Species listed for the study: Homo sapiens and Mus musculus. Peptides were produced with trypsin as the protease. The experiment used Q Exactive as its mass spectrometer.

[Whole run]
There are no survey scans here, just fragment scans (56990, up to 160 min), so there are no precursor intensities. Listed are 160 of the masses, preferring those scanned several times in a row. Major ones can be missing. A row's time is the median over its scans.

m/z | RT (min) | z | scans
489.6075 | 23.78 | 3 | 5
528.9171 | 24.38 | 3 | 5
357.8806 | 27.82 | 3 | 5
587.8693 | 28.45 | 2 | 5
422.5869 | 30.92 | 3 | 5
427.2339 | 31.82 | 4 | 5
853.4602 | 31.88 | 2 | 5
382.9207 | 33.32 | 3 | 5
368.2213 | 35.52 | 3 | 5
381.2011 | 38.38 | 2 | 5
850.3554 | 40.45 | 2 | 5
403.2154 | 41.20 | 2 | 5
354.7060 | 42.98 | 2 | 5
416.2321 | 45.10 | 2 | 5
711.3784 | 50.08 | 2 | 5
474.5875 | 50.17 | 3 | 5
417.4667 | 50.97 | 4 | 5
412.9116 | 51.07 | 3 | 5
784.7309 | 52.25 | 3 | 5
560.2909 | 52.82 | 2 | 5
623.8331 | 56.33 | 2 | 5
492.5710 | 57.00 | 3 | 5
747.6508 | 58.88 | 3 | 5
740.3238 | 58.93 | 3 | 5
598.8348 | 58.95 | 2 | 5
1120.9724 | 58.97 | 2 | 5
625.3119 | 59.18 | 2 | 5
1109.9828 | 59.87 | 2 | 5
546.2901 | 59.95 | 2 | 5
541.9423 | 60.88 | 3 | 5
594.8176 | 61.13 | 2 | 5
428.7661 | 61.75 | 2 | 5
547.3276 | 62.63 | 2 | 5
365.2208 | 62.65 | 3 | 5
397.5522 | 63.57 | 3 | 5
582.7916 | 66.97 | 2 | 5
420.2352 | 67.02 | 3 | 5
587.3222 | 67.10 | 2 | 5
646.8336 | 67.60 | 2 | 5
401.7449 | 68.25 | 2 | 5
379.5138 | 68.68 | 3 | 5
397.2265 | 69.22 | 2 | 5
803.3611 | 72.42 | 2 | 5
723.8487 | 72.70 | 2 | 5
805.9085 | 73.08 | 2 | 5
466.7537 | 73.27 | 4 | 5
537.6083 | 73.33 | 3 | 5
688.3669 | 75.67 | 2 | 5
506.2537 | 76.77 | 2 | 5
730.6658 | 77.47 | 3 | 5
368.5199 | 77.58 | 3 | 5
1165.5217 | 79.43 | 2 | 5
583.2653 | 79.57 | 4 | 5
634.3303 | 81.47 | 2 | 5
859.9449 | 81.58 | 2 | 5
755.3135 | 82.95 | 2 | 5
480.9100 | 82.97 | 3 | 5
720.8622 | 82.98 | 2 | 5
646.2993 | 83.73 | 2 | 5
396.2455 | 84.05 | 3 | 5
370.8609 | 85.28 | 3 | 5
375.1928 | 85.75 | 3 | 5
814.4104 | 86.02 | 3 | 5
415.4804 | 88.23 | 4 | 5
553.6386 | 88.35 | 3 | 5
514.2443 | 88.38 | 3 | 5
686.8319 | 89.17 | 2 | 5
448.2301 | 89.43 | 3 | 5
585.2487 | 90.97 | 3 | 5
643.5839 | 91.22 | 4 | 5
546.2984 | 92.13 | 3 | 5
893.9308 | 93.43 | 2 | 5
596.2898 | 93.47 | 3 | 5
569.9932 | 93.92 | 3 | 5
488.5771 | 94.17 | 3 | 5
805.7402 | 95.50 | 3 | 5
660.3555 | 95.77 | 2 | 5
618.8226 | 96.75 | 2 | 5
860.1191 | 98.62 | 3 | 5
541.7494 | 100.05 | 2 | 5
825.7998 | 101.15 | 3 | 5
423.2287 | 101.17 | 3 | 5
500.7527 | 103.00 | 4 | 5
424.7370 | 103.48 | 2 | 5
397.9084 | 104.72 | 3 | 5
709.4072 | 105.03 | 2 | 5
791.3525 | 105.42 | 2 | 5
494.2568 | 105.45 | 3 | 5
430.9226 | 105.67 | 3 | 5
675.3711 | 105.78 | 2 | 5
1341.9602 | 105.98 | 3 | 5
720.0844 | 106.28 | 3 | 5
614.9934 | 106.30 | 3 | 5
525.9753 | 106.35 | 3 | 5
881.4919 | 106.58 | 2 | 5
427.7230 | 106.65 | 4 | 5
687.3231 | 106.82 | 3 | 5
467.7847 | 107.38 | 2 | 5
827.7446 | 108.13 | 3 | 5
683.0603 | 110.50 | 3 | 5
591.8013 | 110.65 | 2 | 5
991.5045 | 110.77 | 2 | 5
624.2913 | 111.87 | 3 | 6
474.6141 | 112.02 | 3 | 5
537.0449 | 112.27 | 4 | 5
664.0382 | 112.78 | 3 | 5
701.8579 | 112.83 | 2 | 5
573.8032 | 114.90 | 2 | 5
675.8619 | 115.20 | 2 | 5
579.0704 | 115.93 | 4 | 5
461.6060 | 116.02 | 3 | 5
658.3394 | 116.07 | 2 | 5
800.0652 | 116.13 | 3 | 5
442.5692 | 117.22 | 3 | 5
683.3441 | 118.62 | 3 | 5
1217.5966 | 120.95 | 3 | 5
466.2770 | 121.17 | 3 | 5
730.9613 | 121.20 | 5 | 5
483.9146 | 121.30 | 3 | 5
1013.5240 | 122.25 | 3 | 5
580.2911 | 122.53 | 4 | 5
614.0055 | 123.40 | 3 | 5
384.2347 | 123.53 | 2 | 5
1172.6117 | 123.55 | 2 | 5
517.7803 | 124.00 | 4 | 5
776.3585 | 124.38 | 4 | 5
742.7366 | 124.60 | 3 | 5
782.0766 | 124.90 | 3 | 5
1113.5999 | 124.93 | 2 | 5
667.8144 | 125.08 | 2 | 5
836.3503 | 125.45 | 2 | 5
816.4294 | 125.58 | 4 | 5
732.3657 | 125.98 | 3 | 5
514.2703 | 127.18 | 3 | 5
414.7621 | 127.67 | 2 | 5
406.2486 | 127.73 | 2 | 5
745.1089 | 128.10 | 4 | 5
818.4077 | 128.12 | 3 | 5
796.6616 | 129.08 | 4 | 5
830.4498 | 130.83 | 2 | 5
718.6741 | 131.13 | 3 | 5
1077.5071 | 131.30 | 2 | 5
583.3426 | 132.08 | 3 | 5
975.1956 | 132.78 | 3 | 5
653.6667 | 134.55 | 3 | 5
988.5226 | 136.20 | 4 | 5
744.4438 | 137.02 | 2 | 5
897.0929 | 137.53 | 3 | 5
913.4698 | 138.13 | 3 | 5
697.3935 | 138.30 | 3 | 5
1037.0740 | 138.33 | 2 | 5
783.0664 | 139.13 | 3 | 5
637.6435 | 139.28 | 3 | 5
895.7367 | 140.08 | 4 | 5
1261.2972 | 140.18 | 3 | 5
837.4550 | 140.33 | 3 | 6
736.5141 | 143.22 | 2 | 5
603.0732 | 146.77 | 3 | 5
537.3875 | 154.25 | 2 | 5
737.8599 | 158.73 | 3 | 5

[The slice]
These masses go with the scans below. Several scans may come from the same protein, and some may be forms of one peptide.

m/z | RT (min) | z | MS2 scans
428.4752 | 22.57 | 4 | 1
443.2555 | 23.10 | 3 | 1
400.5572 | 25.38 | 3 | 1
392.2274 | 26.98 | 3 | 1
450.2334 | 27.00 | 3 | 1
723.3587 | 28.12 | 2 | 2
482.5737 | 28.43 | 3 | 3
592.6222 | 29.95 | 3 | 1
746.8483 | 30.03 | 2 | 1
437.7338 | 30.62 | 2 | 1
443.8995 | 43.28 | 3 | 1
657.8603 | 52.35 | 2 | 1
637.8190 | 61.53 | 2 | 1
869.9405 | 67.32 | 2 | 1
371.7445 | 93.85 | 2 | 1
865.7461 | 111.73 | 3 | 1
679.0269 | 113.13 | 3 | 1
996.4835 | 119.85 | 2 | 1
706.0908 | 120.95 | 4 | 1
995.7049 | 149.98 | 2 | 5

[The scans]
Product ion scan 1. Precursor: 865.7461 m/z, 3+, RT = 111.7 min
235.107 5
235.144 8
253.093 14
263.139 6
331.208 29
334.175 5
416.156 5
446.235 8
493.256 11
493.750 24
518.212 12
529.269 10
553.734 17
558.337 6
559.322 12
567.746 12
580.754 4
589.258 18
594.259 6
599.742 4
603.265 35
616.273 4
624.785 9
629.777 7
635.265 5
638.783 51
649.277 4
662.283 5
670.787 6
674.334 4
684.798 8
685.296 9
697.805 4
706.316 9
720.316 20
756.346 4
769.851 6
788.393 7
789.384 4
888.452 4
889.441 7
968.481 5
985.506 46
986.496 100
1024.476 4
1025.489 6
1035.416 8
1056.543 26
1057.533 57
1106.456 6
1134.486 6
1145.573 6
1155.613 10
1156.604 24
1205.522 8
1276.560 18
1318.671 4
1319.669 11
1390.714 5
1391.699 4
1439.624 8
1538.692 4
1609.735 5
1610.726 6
Fragment assignments: no assignments
Best candidate: not identified

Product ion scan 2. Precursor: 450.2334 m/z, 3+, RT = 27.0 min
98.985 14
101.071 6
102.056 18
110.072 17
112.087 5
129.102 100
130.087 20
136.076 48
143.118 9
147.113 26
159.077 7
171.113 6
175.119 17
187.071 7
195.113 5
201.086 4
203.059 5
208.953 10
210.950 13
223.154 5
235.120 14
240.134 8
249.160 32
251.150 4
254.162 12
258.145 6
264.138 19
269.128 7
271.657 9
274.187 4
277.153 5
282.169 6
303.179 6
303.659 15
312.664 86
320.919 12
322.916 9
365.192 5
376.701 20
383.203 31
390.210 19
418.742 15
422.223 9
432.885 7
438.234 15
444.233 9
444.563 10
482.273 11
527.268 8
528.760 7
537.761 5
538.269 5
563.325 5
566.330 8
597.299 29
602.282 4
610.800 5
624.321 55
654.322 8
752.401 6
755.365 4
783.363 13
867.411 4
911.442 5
Fragment assignments: 101.071 (imm Q), 102.056 (imm E), 112.087 (imm R-NH3), 129.102 (y1-H2O), 130.087 (y1-NH3), 136.076 (imm Y), 147.113 (y1), 254.162 (b2), 258.145 (y2-NH3), 365.192 (b3-H2O), 376.701 (y6 2+), 383.203 (b3), 438.234 (y3), 444.233 (prec-H2O 3+), 444.563 (prec-NH3 3+), 482.273 (b4), 528.760 (b9-H2O 2+), 537.761 (b9 2+), 566.330 (y4), 597.299 (b5), 654.322 (b6), 752.401 (y6), 755.365 (a7), 783.363 (b7), 867.411 (y7)
Best candidate: RPEVDGEKYQK
ID confidence: secure, 99%
Alternative assignments: nothing close

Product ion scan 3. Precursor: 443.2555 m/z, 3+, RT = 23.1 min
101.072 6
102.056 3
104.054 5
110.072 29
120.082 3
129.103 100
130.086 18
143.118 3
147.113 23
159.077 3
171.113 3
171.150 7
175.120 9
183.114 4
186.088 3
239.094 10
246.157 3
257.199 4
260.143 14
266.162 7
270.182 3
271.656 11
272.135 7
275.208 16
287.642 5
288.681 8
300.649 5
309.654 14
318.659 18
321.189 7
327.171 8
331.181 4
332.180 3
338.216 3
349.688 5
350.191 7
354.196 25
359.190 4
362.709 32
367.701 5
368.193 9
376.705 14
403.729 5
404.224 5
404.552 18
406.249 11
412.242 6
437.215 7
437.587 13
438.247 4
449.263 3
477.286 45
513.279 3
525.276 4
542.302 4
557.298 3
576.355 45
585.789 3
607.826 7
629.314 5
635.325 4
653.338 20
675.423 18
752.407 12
Fragment assignments: 101.072 (imm Q), 104.054 (imm M), 110.072 (imm H), 129.103 (y1-H2O), 130.086 (y1-NH3), 143.118 (internal-VA-CO), 147.113 (y1), 159.077 (internal-TG), 171.113 (internal-VA), 186.088 (internal-GQ), 257.199 (y2-H2O), 260.143 (internal-MK), 266.162 (b2), 270.182 (internal-VVA), 275.208 (y2), 288.681 (y5 2+), 318.659 (b6-NH3 2+), 321.189 (y9 3+), 327.171 (b6 2+), 331.181 (internal-AMK), 338.216 (y6 2+), 367.701 (b7-H2O 2+), 368.193 (b7-NH3 2+), 376.705 (b7 2+), 406.249 (y3), 477.286 (y4), 525.276 (b5), 576.355 (y5), 635.325 (b6-H2O), 653.338 (b6), 675.423 (y6), 752.407 (b7)
Best candidate: HKTTGQVVAMKK
ID confidence: secure, 99%
Alternative assignments: nothing close

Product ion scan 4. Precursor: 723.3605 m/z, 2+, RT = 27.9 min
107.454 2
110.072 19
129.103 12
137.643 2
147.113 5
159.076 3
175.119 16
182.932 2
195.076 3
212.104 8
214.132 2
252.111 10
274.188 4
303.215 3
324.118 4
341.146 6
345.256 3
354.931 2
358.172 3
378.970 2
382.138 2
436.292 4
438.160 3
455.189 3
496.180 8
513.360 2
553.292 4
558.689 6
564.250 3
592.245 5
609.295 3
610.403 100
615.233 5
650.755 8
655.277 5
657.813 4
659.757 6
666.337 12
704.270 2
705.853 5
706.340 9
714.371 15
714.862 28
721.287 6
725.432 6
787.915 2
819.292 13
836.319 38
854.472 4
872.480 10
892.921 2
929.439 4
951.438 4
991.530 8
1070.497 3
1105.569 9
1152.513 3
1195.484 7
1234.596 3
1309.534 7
Fragment assignments: 110.072 (imm H), 175.119 (y1), 195.076 (b2-NH3), 212.104 (b2), 252.111 (internal-NH), 303.215 (y2), 324.118 (b3-NH3), 341.146 (b3), 382.138 (internal-HED), 436.292 (internal-PPLK), 438.160 (b4-NH3), 455.189 (b4), 496.180 (internal-NHED), 553.292 (y9 2+), 564.250 (a5), 592.245 (b5), 609.295 (y10-NH3 2+), 610.403 (y5), 666.337 (y11 2+), 704.270 (b6-NH3), 721.287 (b6), 725.432 (y6), 819.292 (b7-NH3), 836.319 (b7), 854.472 (y7), 991.530 (y8), 1105.569 (y9)
Best candidate: NPENHEDPPLKR
ID confidence: secure, 99%
Alternative assignments: nothing close

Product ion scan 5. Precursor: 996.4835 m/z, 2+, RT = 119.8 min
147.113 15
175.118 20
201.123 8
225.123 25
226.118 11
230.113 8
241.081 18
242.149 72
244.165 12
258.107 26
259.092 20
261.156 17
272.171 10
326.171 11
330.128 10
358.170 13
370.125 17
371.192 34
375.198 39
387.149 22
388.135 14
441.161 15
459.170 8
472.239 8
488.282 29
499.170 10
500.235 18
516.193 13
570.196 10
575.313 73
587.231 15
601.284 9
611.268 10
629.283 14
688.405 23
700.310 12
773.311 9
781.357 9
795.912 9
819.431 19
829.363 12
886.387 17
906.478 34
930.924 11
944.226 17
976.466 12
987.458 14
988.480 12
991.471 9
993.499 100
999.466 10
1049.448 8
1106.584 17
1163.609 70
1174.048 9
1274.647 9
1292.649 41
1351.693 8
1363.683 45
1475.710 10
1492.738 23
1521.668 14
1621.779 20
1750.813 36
Fragment assignments: 147.113 (y1), 201.123 (internal-IS), 225.123 (b2-NH3), 230.113 (internal-QE-CO), 241.081 (internal-EE-H2O), 242.149 (b2), 258.107 (internal-QE), 259.092 (internal-EE), 261.156 (y2), 330.128 (internal-EEA), 358.170 (y3-NH3), 370.125 (internal-EEE-H2O), 371.192 (b3), 375.198 (y3), 387.149 (internal-QEE), 388.135 (internal-EEE), 459.170 (internal-EEEA), 472.239 (a4), 488.282 (y4), 500.235 (b4), 516.193 (internal-QEEE), 575.313 (y5), 601.284 (a5), 611.268 (b5-H2O), 629.283 (b5), 688.405 (y6), 700.310 (b6), 819.431 (y7), 829.363 (b7), 886.387 (b8), 906.478 (y8), 930.924 (y17-H2O 2+), 976.466 (y9-NH3), 993.499 (y9), 999.466 (b9), 1106.584 (y10), 1163.609 (y11), 1274.647 (y12-H2O), 1292.649 (y12), 1363.683 (y13), 1475.710 (y14-NH3), 1492.738 (y14), 1621.779 (y15), 1750.813 (y16)
Best candidate: IQEEEAEGISSMLSLNNK
ID confidence: secure, 99%
Alternative assignments: nothing close

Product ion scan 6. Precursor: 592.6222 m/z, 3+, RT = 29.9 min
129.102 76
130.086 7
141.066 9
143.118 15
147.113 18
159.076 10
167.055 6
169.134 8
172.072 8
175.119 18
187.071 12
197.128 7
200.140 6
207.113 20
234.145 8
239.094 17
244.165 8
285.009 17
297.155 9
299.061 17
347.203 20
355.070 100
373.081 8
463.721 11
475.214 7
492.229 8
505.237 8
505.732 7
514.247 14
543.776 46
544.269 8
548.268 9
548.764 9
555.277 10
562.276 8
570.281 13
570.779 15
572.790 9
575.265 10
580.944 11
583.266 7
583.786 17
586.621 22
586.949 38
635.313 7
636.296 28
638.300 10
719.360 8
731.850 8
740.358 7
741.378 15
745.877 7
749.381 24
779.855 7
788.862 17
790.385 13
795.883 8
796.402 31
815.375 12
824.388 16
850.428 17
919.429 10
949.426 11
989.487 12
Fragment assignments: 175.119 (y1), 200.140 (b2), 297.155 (b3-H2O), 347.203 (y3), 463.721 (b9 2+), 505.237 (b10-H2O 2+), 505.732 (b10-NH3 2+), 514.247 (b10 2+), 562.276 (b11-NH3 2+), 570.281 (b6-H2O), 570.779 (b11 2+), 586.621 (prec-H2O 3+), 586.949 (prec-NH3 3+), 636.296 (y6), 638.300 (y12 2+), 749.381 (y7), 779.855 (y15-H2O 2+), 788.862 (y15 2+), 815.375 (y16-H2O 2+), 824.388 (y16 2+), 850.428 (y8)
Best candidate: KADSVSSNHTLSSN[Deamidated]ATR
ID confidence: probable, 95%
Alternative assignments: nothing close

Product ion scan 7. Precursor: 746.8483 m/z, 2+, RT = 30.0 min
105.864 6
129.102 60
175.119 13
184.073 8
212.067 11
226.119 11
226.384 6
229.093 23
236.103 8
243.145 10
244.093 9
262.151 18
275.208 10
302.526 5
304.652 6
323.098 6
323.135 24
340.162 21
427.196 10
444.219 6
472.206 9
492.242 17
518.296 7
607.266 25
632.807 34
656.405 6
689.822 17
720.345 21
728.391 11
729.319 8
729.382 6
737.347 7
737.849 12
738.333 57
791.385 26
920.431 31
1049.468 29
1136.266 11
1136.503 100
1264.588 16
Fragment assignments: 175.119 (y1), 212.067 (b2-NH3), 229.093 (b2), 243.145 (internal-NK), 262.151 (y2), 340.162 (b3-NH3), 427.196 (b4-NH3), 444.219 (b4), 492.242 (y4), 607.266 (y5), 632.807 (y11 2+), 689.822 (y12 2+), 720.345 (y6), 737.849 (prec-H2O 2+), 738.333 (prec-NH3 2+), 791.385 (y7), 920.431 (y8), 1049.468 (y9), 1136.503 (y10), 1264.588 (y11)
Best candidate: NNKSEEAIDTESR
ID confidence: secure, 99%
Alternative assignments: nothing close

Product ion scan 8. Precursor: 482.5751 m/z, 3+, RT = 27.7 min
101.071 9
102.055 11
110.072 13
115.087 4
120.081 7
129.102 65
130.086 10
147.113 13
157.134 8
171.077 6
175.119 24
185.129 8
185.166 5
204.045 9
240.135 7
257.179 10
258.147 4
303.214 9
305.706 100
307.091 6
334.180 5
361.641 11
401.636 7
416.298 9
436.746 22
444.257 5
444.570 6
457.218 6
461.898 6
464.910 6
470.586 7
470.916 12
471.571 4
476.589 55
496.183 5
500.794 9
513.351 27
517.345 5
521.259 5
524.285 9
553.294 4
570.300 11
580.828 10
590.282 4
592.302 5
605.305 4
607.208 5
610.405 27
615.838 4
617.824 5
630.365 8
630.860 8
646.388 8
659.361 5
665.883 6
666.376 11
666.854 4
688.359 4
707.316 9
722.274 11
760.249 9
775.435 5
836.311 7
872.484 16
Same neutral mass as scan 4, in a different charge state and at about the same time. Recurring here: that scan's b7, y1, y2, y5 and y9 2+.
Fragment assignments: 102.055 (imm E), 110.072 (imm H), 175.119 (y1), 257.179 (y4 2+), 303.214 (y2), 305.706 (y5 2+), 416.298 (y3), 513.351 (y4), 553.294 (y9 2+), 610.405 (y5), 722.274 (internal-PENHED), 836.311 (b7)
Best candidate: NPENHEDPPLKR
ID confidence: secure, 99%
Alternative assignments: nothing close
Probable co-eluting peptide: QSTEKPEETLKR [z=3] - 517.345 (y4), 646.388 (y5), 775.435 (y6), 872.484 (y7)

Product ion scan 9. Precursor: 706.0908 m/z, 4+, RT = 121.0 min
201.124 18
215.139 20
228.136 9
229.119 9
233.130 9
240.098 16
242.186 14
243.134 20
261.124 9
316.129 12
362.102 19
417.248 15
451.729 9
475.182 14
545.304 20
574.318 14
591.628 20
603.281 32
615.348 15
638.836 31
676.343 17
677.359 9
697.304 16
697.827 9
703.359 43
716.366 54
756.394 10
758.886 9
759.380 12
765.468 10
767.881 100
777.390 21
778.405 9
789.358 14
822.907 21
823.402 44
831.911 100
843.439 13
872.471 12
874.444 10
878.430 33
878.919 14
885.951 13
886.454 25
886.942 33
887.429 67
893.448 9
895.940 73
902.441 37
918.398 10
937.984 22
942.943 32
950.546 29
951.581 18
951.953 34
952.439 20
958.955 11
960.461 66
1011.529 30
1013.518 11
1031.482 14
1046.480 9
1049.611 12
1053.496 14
Fragment assignments: 201.124 (internal-DL-CO), 215.139 (internal-IT), 229.119 (internal-DL), 242.186 (b2), 243.134 (internal-LE), 316.129 (internal-WE), 362.102 (internal-DMD), 417.248 (y3), 451.729 (b7 2+), 545.304 (y4), 574.318 (y9 2+), 603.281 (b5), 638.836 (y10 2+), 676.343 (y5), 703.359 (y11 2+), 716.366 (b6), 759.380 (y6-H2O), 767.881 (y12 2+), 777.390 (y6), 822.907 (y13-H2O 2+), 823.402 (y13-NH3 2+), 831.911 (y13 2+), 874.444 (a7), 878.430 (y7), 886.942 (y14-H2O 2+), 887.429 (y14-NH3 2+), 895.940 (y14 2+), 902.441 (b7), 951.953 (y15-NH3 2+), 960.461 (y15 2+), 1031.482 (b8), 1053.496 (y16 2+)
Best candidate: IKDMDLWEQQEEERITTMQLER
ID confidence: secure, 99%
Alternative assignments: nothing close

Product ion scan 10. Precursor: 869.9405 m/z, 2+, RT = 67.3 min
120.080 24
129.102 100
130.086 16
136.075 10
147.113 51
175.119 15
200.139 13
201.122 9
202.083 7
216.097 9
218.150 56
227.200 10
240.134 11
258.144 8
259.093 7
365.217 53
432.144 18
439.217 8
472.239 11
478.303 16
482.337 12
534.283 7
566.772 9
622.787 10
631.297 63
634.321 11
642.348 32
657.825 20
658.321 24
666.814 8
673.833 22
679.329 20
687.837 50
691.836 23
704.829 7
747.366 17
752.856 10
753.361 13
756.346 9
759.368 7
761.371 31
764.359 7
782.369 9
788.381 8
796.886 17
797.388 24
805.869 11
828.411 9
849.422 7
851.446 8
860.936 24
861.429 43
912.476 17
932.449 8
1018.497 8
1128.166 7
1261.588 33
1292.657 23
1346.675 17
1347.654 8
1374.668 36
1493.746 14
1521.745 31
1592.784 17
Fragment assignments: 120.080 (imm F), 129.102 (y1-H2O), 130.086 (y1-NH3), 147.113 (y1), 200.139 (y2-H2O), 201.122 (y2-NH3), 218.150 (y2), 240.134 (internal-KE-H2O), 258.144 (internal-KE), 365.217 (y3), 472.239 (b4), 478.303 (y4), 566.772 (b9 2+), 622.787 (b10-NH3 2+), 631.297 (b10 2+), 634.321 (y10 2+), 679.329 (b11-NH3 2+), 687.837 (b11 2+), 691.836 (y11 2+), 747.366 (y12-H2O 2+), 752.856 (b12-NH3 2+), 753.361 (b12-NH3 2+ M+1), 756.346 (y12 2+), 761.371 (b12 2+), 788.381 (b13-NH3 2+), 796.886 (b13 2+), 797.388 (b13 2+ M+1), 860.936 (prec-H2O 2+), 861.429 (prec-NH3 2+), 1018.497 (b8), 1261.588 (b10), 1346.675 (a11), 1374.668 (b11), 1493.746 (a12), 1521.745 (b12), 1592.784 (b13)
Best candidate: VKEDRFENNELFAK
ID confidence: secure, 99%
Alternative assignments: nothing close

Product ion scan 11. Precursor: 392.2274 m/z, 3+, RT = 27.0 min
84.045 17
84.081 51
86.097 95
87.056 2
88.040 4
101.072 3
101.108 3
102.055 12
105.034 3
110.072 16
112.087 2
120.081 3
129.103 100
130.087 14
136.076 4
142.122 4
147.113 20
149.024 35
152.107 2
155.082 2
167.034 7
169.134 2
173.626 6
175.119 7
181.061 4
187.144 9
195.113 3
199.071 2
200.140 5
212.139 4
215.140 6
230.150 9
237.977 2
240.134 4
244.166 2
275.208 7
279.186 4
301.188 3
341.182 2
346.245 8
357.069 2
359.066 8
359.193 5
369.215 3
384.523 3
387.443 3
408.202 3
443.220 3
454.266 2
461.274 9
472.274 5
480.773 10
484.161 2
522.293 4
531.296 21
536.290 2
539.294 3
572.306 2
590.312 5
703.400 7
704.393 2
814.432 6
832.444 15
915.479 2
Fragment assignments: 84.045 (imm E-H2O), 84.081 (imm K-NH3), 86.097 (imm L/I), 88.040 (imm D), 101.108 (imm K), 102.055 (imm E), 129.103 (y1-H2O), 130.087 (y1-NH3), 147.113 (y1), 173.626 (y3 2+), 187.144 (a2), 200.140 (internal-AK), 212.139 (internal-TK-H2O), 215.140 (b2), 230.150 (internal-TK), 275.208 (y2), 341.182 (internal-TKE-H2O), 346.245 (y3), 359.193 (internal-TKE), 454.266 (b4-H2O), 461.274 (y4), 472.274 (b4), 480.773 (y8 2+), 522.293 (y9-H2O 2+), 531.296 (y9 2+), 572.306 (y5-H2O), 590.312 (y5), 703.400 (y6), 814.432 (y7-H2O), 832.444 (y7)
Best candidate: LTKELEDAKK
ID confidence: secure, 99%
Alternative assignments: nothing close

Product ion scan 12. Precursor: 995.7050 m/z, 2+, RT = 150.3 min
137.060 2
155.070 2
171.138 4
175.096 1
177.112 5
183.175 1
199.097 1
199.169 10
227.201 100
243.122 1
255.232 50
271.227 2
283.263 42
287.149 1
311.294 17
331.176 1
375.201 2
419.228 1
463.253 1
Fragment assignments: no assignments
Best candidate: not identified

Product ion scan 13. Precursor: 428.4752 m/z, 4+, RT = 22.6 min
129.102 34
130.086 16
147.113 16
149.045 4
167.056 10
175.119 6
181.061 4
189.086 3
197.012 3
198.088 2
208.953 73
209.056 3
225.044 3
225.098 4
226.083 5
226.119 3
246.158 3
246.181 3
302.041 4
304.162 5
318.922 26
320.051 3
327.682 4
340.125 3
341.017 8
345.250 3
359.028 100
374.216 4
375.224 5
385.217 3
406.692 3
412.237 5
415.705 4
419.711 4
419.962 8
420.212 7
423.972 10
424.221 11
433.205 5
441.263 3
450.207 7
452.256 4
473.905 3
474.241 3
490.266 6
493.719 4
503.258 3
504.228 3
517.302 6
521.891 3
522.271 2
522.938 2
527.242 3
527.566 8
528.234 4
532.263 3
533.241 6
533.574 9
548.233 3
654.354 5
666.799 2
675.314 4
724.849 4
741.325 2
Fragment assignments: 129.102 (y1-H2O), 130.086 (y1-NH3), 147.113 (y1), 225.098 (b2-H2O), 226.083 (b2-NH3), 246.181 (y2), 327.682 (y6 2+), 340.125 (b3-H2O), 345.250 (y3), 375.224 (y10 3+), 423.972 (prec-H2O 4+), 424.221 (prec-NH3 4+), 441.263 (y8 2+), 490.266 (y13 3+), 517.302 (y5), 654.354 (y6), 675.314 (b12-NH3 2+)
Best candidate: QNDTENKKVHGDVVK
ID confidence: secure, 99%
Alternative assignments: nothing close

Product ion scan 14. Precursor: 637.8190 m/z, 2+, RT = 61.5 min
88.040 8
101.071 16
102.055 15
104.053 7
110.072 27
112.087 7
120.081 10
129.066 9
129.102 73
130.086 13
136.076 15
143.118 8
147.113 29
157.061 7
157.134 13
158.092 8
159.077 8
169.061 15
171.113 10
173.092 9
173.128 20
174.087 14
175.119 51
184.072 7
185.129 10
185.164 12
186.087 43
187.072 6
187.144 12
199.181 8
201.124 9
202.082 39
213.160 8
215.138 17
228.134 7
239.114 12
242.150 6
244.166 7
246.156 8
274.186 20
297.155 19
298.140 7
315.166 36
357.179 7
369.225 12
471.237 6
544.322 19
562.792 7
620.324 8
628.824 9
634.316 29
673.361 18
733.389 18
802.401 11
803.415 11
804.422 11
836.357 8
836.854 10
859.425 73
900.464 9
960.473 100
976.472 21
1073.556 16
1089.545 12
Fragment assignments: 101.071 (imm Q), 102.055 (imm E), 112.087 (imm R-NH3), 158.092 (y1-NH3), 174.087 (a2), 175.119 (y1), 184.072 (b2-H2O), 202.082 (b2), 246.156 (y2), 297.155 (b3-H2O), 298.140 (b3-NH3), 315.166 (b3), 544.322 (y5), 673.361 (y6), 802.401 (y7), 859.425 (y8), 960.473 (y9), 1073.556 (y10)
Best candidate: NSLTGEEGQLAR
ID confidence: secure, 99%
Alternative assignments: nothing close

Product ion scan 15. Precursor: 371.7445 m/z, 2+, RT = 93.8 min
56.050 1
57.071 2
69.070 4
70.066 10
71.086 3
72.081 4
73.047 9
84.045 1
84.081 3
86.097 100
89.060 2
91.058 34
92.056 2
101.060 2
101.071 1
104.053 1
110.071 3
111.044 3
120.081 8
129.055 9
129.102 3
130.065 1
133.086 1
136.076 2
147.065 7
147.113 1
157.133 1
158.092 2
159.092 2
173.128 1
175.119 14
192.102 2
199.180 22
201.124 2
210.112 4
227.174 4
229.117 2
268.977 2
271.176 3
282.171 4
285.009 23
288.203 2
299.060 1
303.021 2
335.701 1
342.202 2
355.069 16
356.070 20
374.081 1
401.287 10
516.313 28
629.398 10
Fragment assignments: 72.081 (imm V), 84.045 (imm Q-NH3), 84.081 (imm K-NH3), 86.097 (imm L/I), 101.071 (imm Q), 129.102 (y1-H2O), 147.113 (y1), 199.180 (a2), 201.124 (y2-NH3), 227.174 (b2), 516.313 (y5), 629.398 (y6)
Best candidate: LLQAVAK
ID confidence: outside chance, 25%
Alternative assignments: ILQAVAK - outside chance, 25%; LLLQAGK - outside chance, 20%

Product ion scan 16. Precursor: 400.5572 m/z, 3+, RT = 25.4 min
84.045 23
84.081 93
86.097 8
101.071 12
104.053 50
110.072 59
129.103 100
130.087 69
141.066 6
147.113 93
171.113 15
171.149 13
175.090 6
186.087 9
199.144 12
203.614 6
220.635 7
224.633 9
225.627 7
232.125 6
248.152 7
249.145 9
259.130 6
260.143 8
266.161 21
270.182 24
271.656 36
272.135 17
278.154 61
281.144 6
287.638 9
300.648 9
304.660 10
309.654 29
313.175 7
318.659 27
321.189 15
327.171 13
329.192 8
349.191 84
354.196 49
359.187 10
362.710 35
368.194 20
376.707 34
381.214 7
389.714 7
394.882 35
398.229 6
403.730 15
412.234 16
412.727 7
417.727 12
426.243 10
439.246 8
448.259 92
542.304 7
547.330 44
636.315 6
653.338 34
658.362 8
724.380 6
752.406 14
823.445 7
Relative to scan 3, this peptide measures about 128.09 Da lighter. The peaks in common include that scan's b2, b6, b6 2+, b7, b7 2+ and y1. Moved by the same mass, divided by the ion's charge: scan 3's y3 to 278.154 (y2 here), y4 to 349.191 (y3 here), y5 to 448.259 (y4 here), y5 2+ to 224.633 (y4 2+ here), y6 to 547.330 (y5 here).
Fragment assignments: 84.045 (imm Q-NH3), 84.081 (imm K-NH3), 101.071 (imm Q), 104.053 (imm M), 110.072 (imm H), 129.103 (y1-H2O), 130.087 (y1-NH3), 147.113 (y1), 171.113 (internal-VA), 171.149 (internal-VV-CO), 186.087 (internal-GQ), 199.144 (internal-VV), 224.633 (y4 2+), 225.627 (b4-H2O 2+), 248.152 (b2-H2O), 260.143 (y2-H2O), 266.161 (b2), 270.182 (internal-VVA), 278.154 (y2), 318.659 (b6-NH3 2+), 327.171 (b6 2+), 349.191 (y3), 368.194 (b7-NH3 2+), 376.707 (b7 2+), 394.882 (prec-NH3 3+), 417.727 (b8-NH3 2+), 426.243 (b8 2+), 448.259 (y4), 547.330 (y5), 636.315 (b6-NH3), 653.338 (b6), 658.362 (y6-NH3), 752.406 (b7)
Best candidate: HKTTGQVVAMK
ID confidence: secure, 99%
Alternative assignments: nothing close

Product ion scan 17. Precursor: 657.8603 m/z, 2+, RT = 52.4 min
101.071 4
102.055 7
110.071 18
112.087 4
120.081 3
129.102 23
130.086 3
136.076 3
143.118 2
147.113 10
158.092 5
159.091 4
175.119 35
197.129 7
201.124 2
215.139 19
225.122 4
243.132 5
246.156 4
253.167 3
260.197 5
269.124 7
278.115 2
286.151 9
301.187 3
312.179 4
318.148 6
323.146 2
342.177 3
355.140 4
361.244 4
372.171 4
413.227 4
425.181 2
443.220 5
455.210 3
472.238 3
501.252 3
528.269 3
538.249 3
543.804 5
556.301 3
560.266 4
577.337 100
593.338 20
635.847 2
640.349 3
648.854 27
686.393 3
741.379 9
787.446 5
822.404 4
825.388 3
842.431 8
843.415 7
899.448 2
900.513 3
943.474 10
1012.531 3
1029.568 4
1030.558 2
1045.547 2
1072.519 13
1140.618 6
Fragment assignments: 101.071 (imm Q), 102.055 (a1), 112.087 (imm R-NH3), 158.092 (y1-NH3), 175.119 (y1), 269.124 (b2-NH3), 286.151 (b2), 342.177 (b6-NH3 2+), 528.269 (b4), 593.338 (y11 2+), 648.854 (prec-H2O 2+), 686.393 (y7), 787.446 (y8), 900.513 (y9), 1012.531 (b9), 1029.568 (y10), 1140.618 (b11)
Best candidate: ERELTAQIAAGR
ID confidence: secure, 98%
Alternative assignments: nothing close

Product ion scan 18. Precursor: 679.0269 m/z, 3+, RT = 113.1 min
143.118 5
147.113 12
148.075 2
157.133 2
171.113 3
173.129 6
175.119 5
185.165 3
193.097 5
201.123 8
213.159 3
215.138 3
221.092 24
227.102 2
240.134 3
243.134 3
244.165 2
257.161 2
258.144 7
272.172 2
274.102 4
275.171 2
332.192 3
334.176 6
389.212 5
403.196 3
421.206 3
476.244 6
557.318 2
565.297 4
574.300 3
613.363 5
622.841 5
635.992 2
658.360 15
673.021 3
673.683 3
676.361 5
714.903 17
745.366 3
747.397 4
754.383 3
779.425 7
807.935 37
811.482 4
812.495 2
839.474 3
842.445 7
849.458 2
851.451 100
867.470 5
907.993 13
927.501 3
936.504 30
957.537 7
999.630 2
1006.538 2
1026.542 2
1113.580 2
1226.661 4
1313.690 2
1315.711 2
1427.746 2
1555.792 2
Fragment assignments: 143.118 (internal-GI-CO), 147.113 (y1), 171.113 (internal-GI), 173.129 (internal-IS-CO), 193.097 (a2), 201.123 (internal-IS), 215.138 (internal-EL-CO), 221.092 (b2), 243.134 (internal-EL), 257.161 (y2-H2O), 258.144 (y2-NH3), 274.102 (internal-SGE), 275.171 (y2), 332.192 (y3), 334.176 (b3), 389.212 (y4), 403.196 (b4-H2O), 421.206 (b4), 476.244 (y5), 557.318 (y11 2+), 622.841 (y12 2+), 658.360 (y13 2+), 673.021 (prec-H2O 3+), 676.361 (y7), 714.903 (y14 2+), 747.397 (y8), 779.425 (y15 2+), 807.935 (y16 2+), 842.445 (y17-H2O 2+), 851.451 (y17 2+), 907.993 (y18 2+), 927.501 (y19-H2O 2+), 936.504 (y19 2+), 957.537 (y10), 1226.661 (y12-H2O), 1315.711 (y13)
Best candidate: YGISGELAMRPLASLSGGQK
ID confidence: secure, 99%
Alternative assignments: nothing close

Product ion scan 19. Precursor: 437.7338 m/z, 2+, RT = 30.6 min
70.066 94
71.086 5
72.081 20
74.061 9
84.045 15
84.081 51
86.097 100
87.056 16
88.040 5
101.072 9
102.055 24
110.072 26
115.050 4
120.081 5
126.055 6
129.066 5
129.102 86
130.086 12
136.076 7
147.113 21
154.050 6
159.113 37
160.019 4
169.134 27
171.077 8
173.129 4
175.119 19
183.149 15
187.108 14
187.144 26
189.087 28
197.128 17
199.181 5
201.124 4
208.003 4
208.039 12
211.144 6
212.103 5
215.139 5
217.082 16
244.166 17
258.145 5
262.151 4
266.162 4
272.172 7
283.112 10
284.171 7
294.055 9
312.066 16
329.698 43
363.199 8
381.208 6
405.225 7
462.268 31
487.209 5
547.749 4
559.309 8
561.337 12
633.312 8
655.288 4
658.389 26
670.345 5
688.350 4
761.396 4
Fragment assignments: 70.066 (imm P), 72.081 (imm V), 74.061 (imm T), 84.045 (imm E-H2O), 102.055 (imm E), 175.119 (y1), 189.087 (a2), 217.082 (b2), 329.698 (y6 2+), 363.199 (y3), 462.268 (y4), 561.337 (y5), 658.389 (y6)
Best candidate: SEPVVSTR
ID confidence: secure, 99%
Alternative assignments: nothing close

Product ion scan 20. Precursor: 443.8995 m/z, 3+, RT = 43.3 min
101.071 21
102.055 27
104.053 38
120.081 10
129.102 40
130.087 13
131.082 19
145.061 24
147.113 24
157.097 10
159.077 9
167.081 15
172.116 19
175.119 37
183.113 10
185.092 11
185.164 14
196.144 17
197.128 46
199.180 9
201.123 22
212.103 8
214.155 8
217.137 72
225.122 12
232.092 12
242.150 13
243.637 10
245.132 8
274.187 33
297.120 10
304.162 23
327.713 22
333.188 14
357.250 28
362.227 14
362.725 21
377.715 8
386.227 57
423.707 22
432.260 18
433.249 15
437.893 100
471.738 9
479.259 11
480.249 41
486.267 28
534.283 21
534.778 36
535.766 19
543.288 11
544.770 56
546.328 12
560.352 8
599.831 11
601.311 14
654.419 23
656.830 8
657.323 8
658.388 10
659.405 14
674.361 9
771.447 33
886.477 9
Fragment assignments: 101.071 (imm Q), 104.053 (imm M), 175.119 (y1), 217.137 (a2), 245.132 (b2), 333.188 (y3), 377.715 (y7-NH3 2+), 386.227 (y7 2+), 432.260 (y4), 479.259 (y9 2+), 534.283 (y10-H2O 2+), 534.778 (y10-NH3 2+), 543.288 (y10 2+), 560.352 (y5), 599.831 (y11 2+), 771.447 (y7), 886.477 (y8)
Best candidate: MLQADPNKVSAR
ID confidence: probable, 90%
Alternative assignments: nothing close

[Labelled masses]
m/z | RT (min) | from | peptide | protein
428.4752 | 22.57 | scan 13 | QNDTENKKVHGDVVK | ITPR3
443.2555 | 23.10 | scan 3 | HKTTGQVVAMKK | CDK1
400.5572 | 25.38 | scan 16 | HKTTGQVVAMK | CDK1
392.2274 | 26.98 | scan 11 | LTKELEDAKK | DIAPH1
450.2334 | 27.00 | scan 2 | RPEVDGEKYQK | MRPS28
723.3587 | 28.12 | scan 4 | NPENHEDPPLKR | TRMT5
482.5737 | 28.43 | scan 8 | NPENHEDPPLKR | TRMT5
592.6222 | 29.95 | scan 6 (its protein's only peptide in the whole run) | KADSVSSNHTLSSN[Deamidated]ATR | NTSR1 (rests on one peptide)
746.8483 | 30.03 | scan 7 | NNKSEEAIDTESR | SKA3
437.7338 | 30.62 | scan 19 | SEPVVSTR | FAM114A2
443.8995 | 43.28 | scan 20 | MLQADPNKVSAR | RTCB
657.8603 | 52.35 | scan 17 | ERELTAQIAAGR | ABCF3
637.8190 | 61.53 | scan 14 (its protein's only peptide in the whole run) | NSLTGEEGQLAR | SGPP1 (rests on one peptide)
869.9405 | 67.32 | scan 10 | VKEDRFENNELFAK | DIAPH1
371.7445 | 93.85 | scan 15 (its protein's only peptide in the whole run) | LLQAVAK (only a guess) | SNAPC4 (or a close relative), if the peptide is right (rests on one peptide)
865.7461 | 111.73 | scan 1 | not assigned | -
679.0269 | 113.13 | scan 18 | YGISGELAMRPLASLSGGQK | ABCF3
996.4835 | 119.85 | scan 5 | IQEEEAEGISSMLSLNNK | ITPR3
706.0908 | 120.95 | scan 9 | IKDMDLWEQQEEERITTMQLER | EIF3A
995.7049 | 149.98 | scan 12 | not assigned | -

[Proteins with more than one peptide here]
- Scans 3 and 16: 2 peptides of Cyclin-dependent kinase 1 (CDK1, P06493). These scans cover residues 23-34 of its 297 residues.
- Scans 5 and 13: 2 peptides of Inositol 1,4,5-trisphosphate-gated calcium channel ITPR3 (ITPR3, Q14573). These scans cover residues 103-117 and 2077-2094 of its 2671 residues.
- Scans 10 and 11: 2 peptides of Protein diaphanous homolog 1 (DIAPH1, O60610). These scans cover residues 551-560 and 801-814 of its 1272 residues.
- Scans 17 and 18: 2 peptides of ATP-binding cassette sub-family F member 3 (ABCF3, Q9NUQ8). These scans cover residues 268-279 and 597-616 of its 709 residues.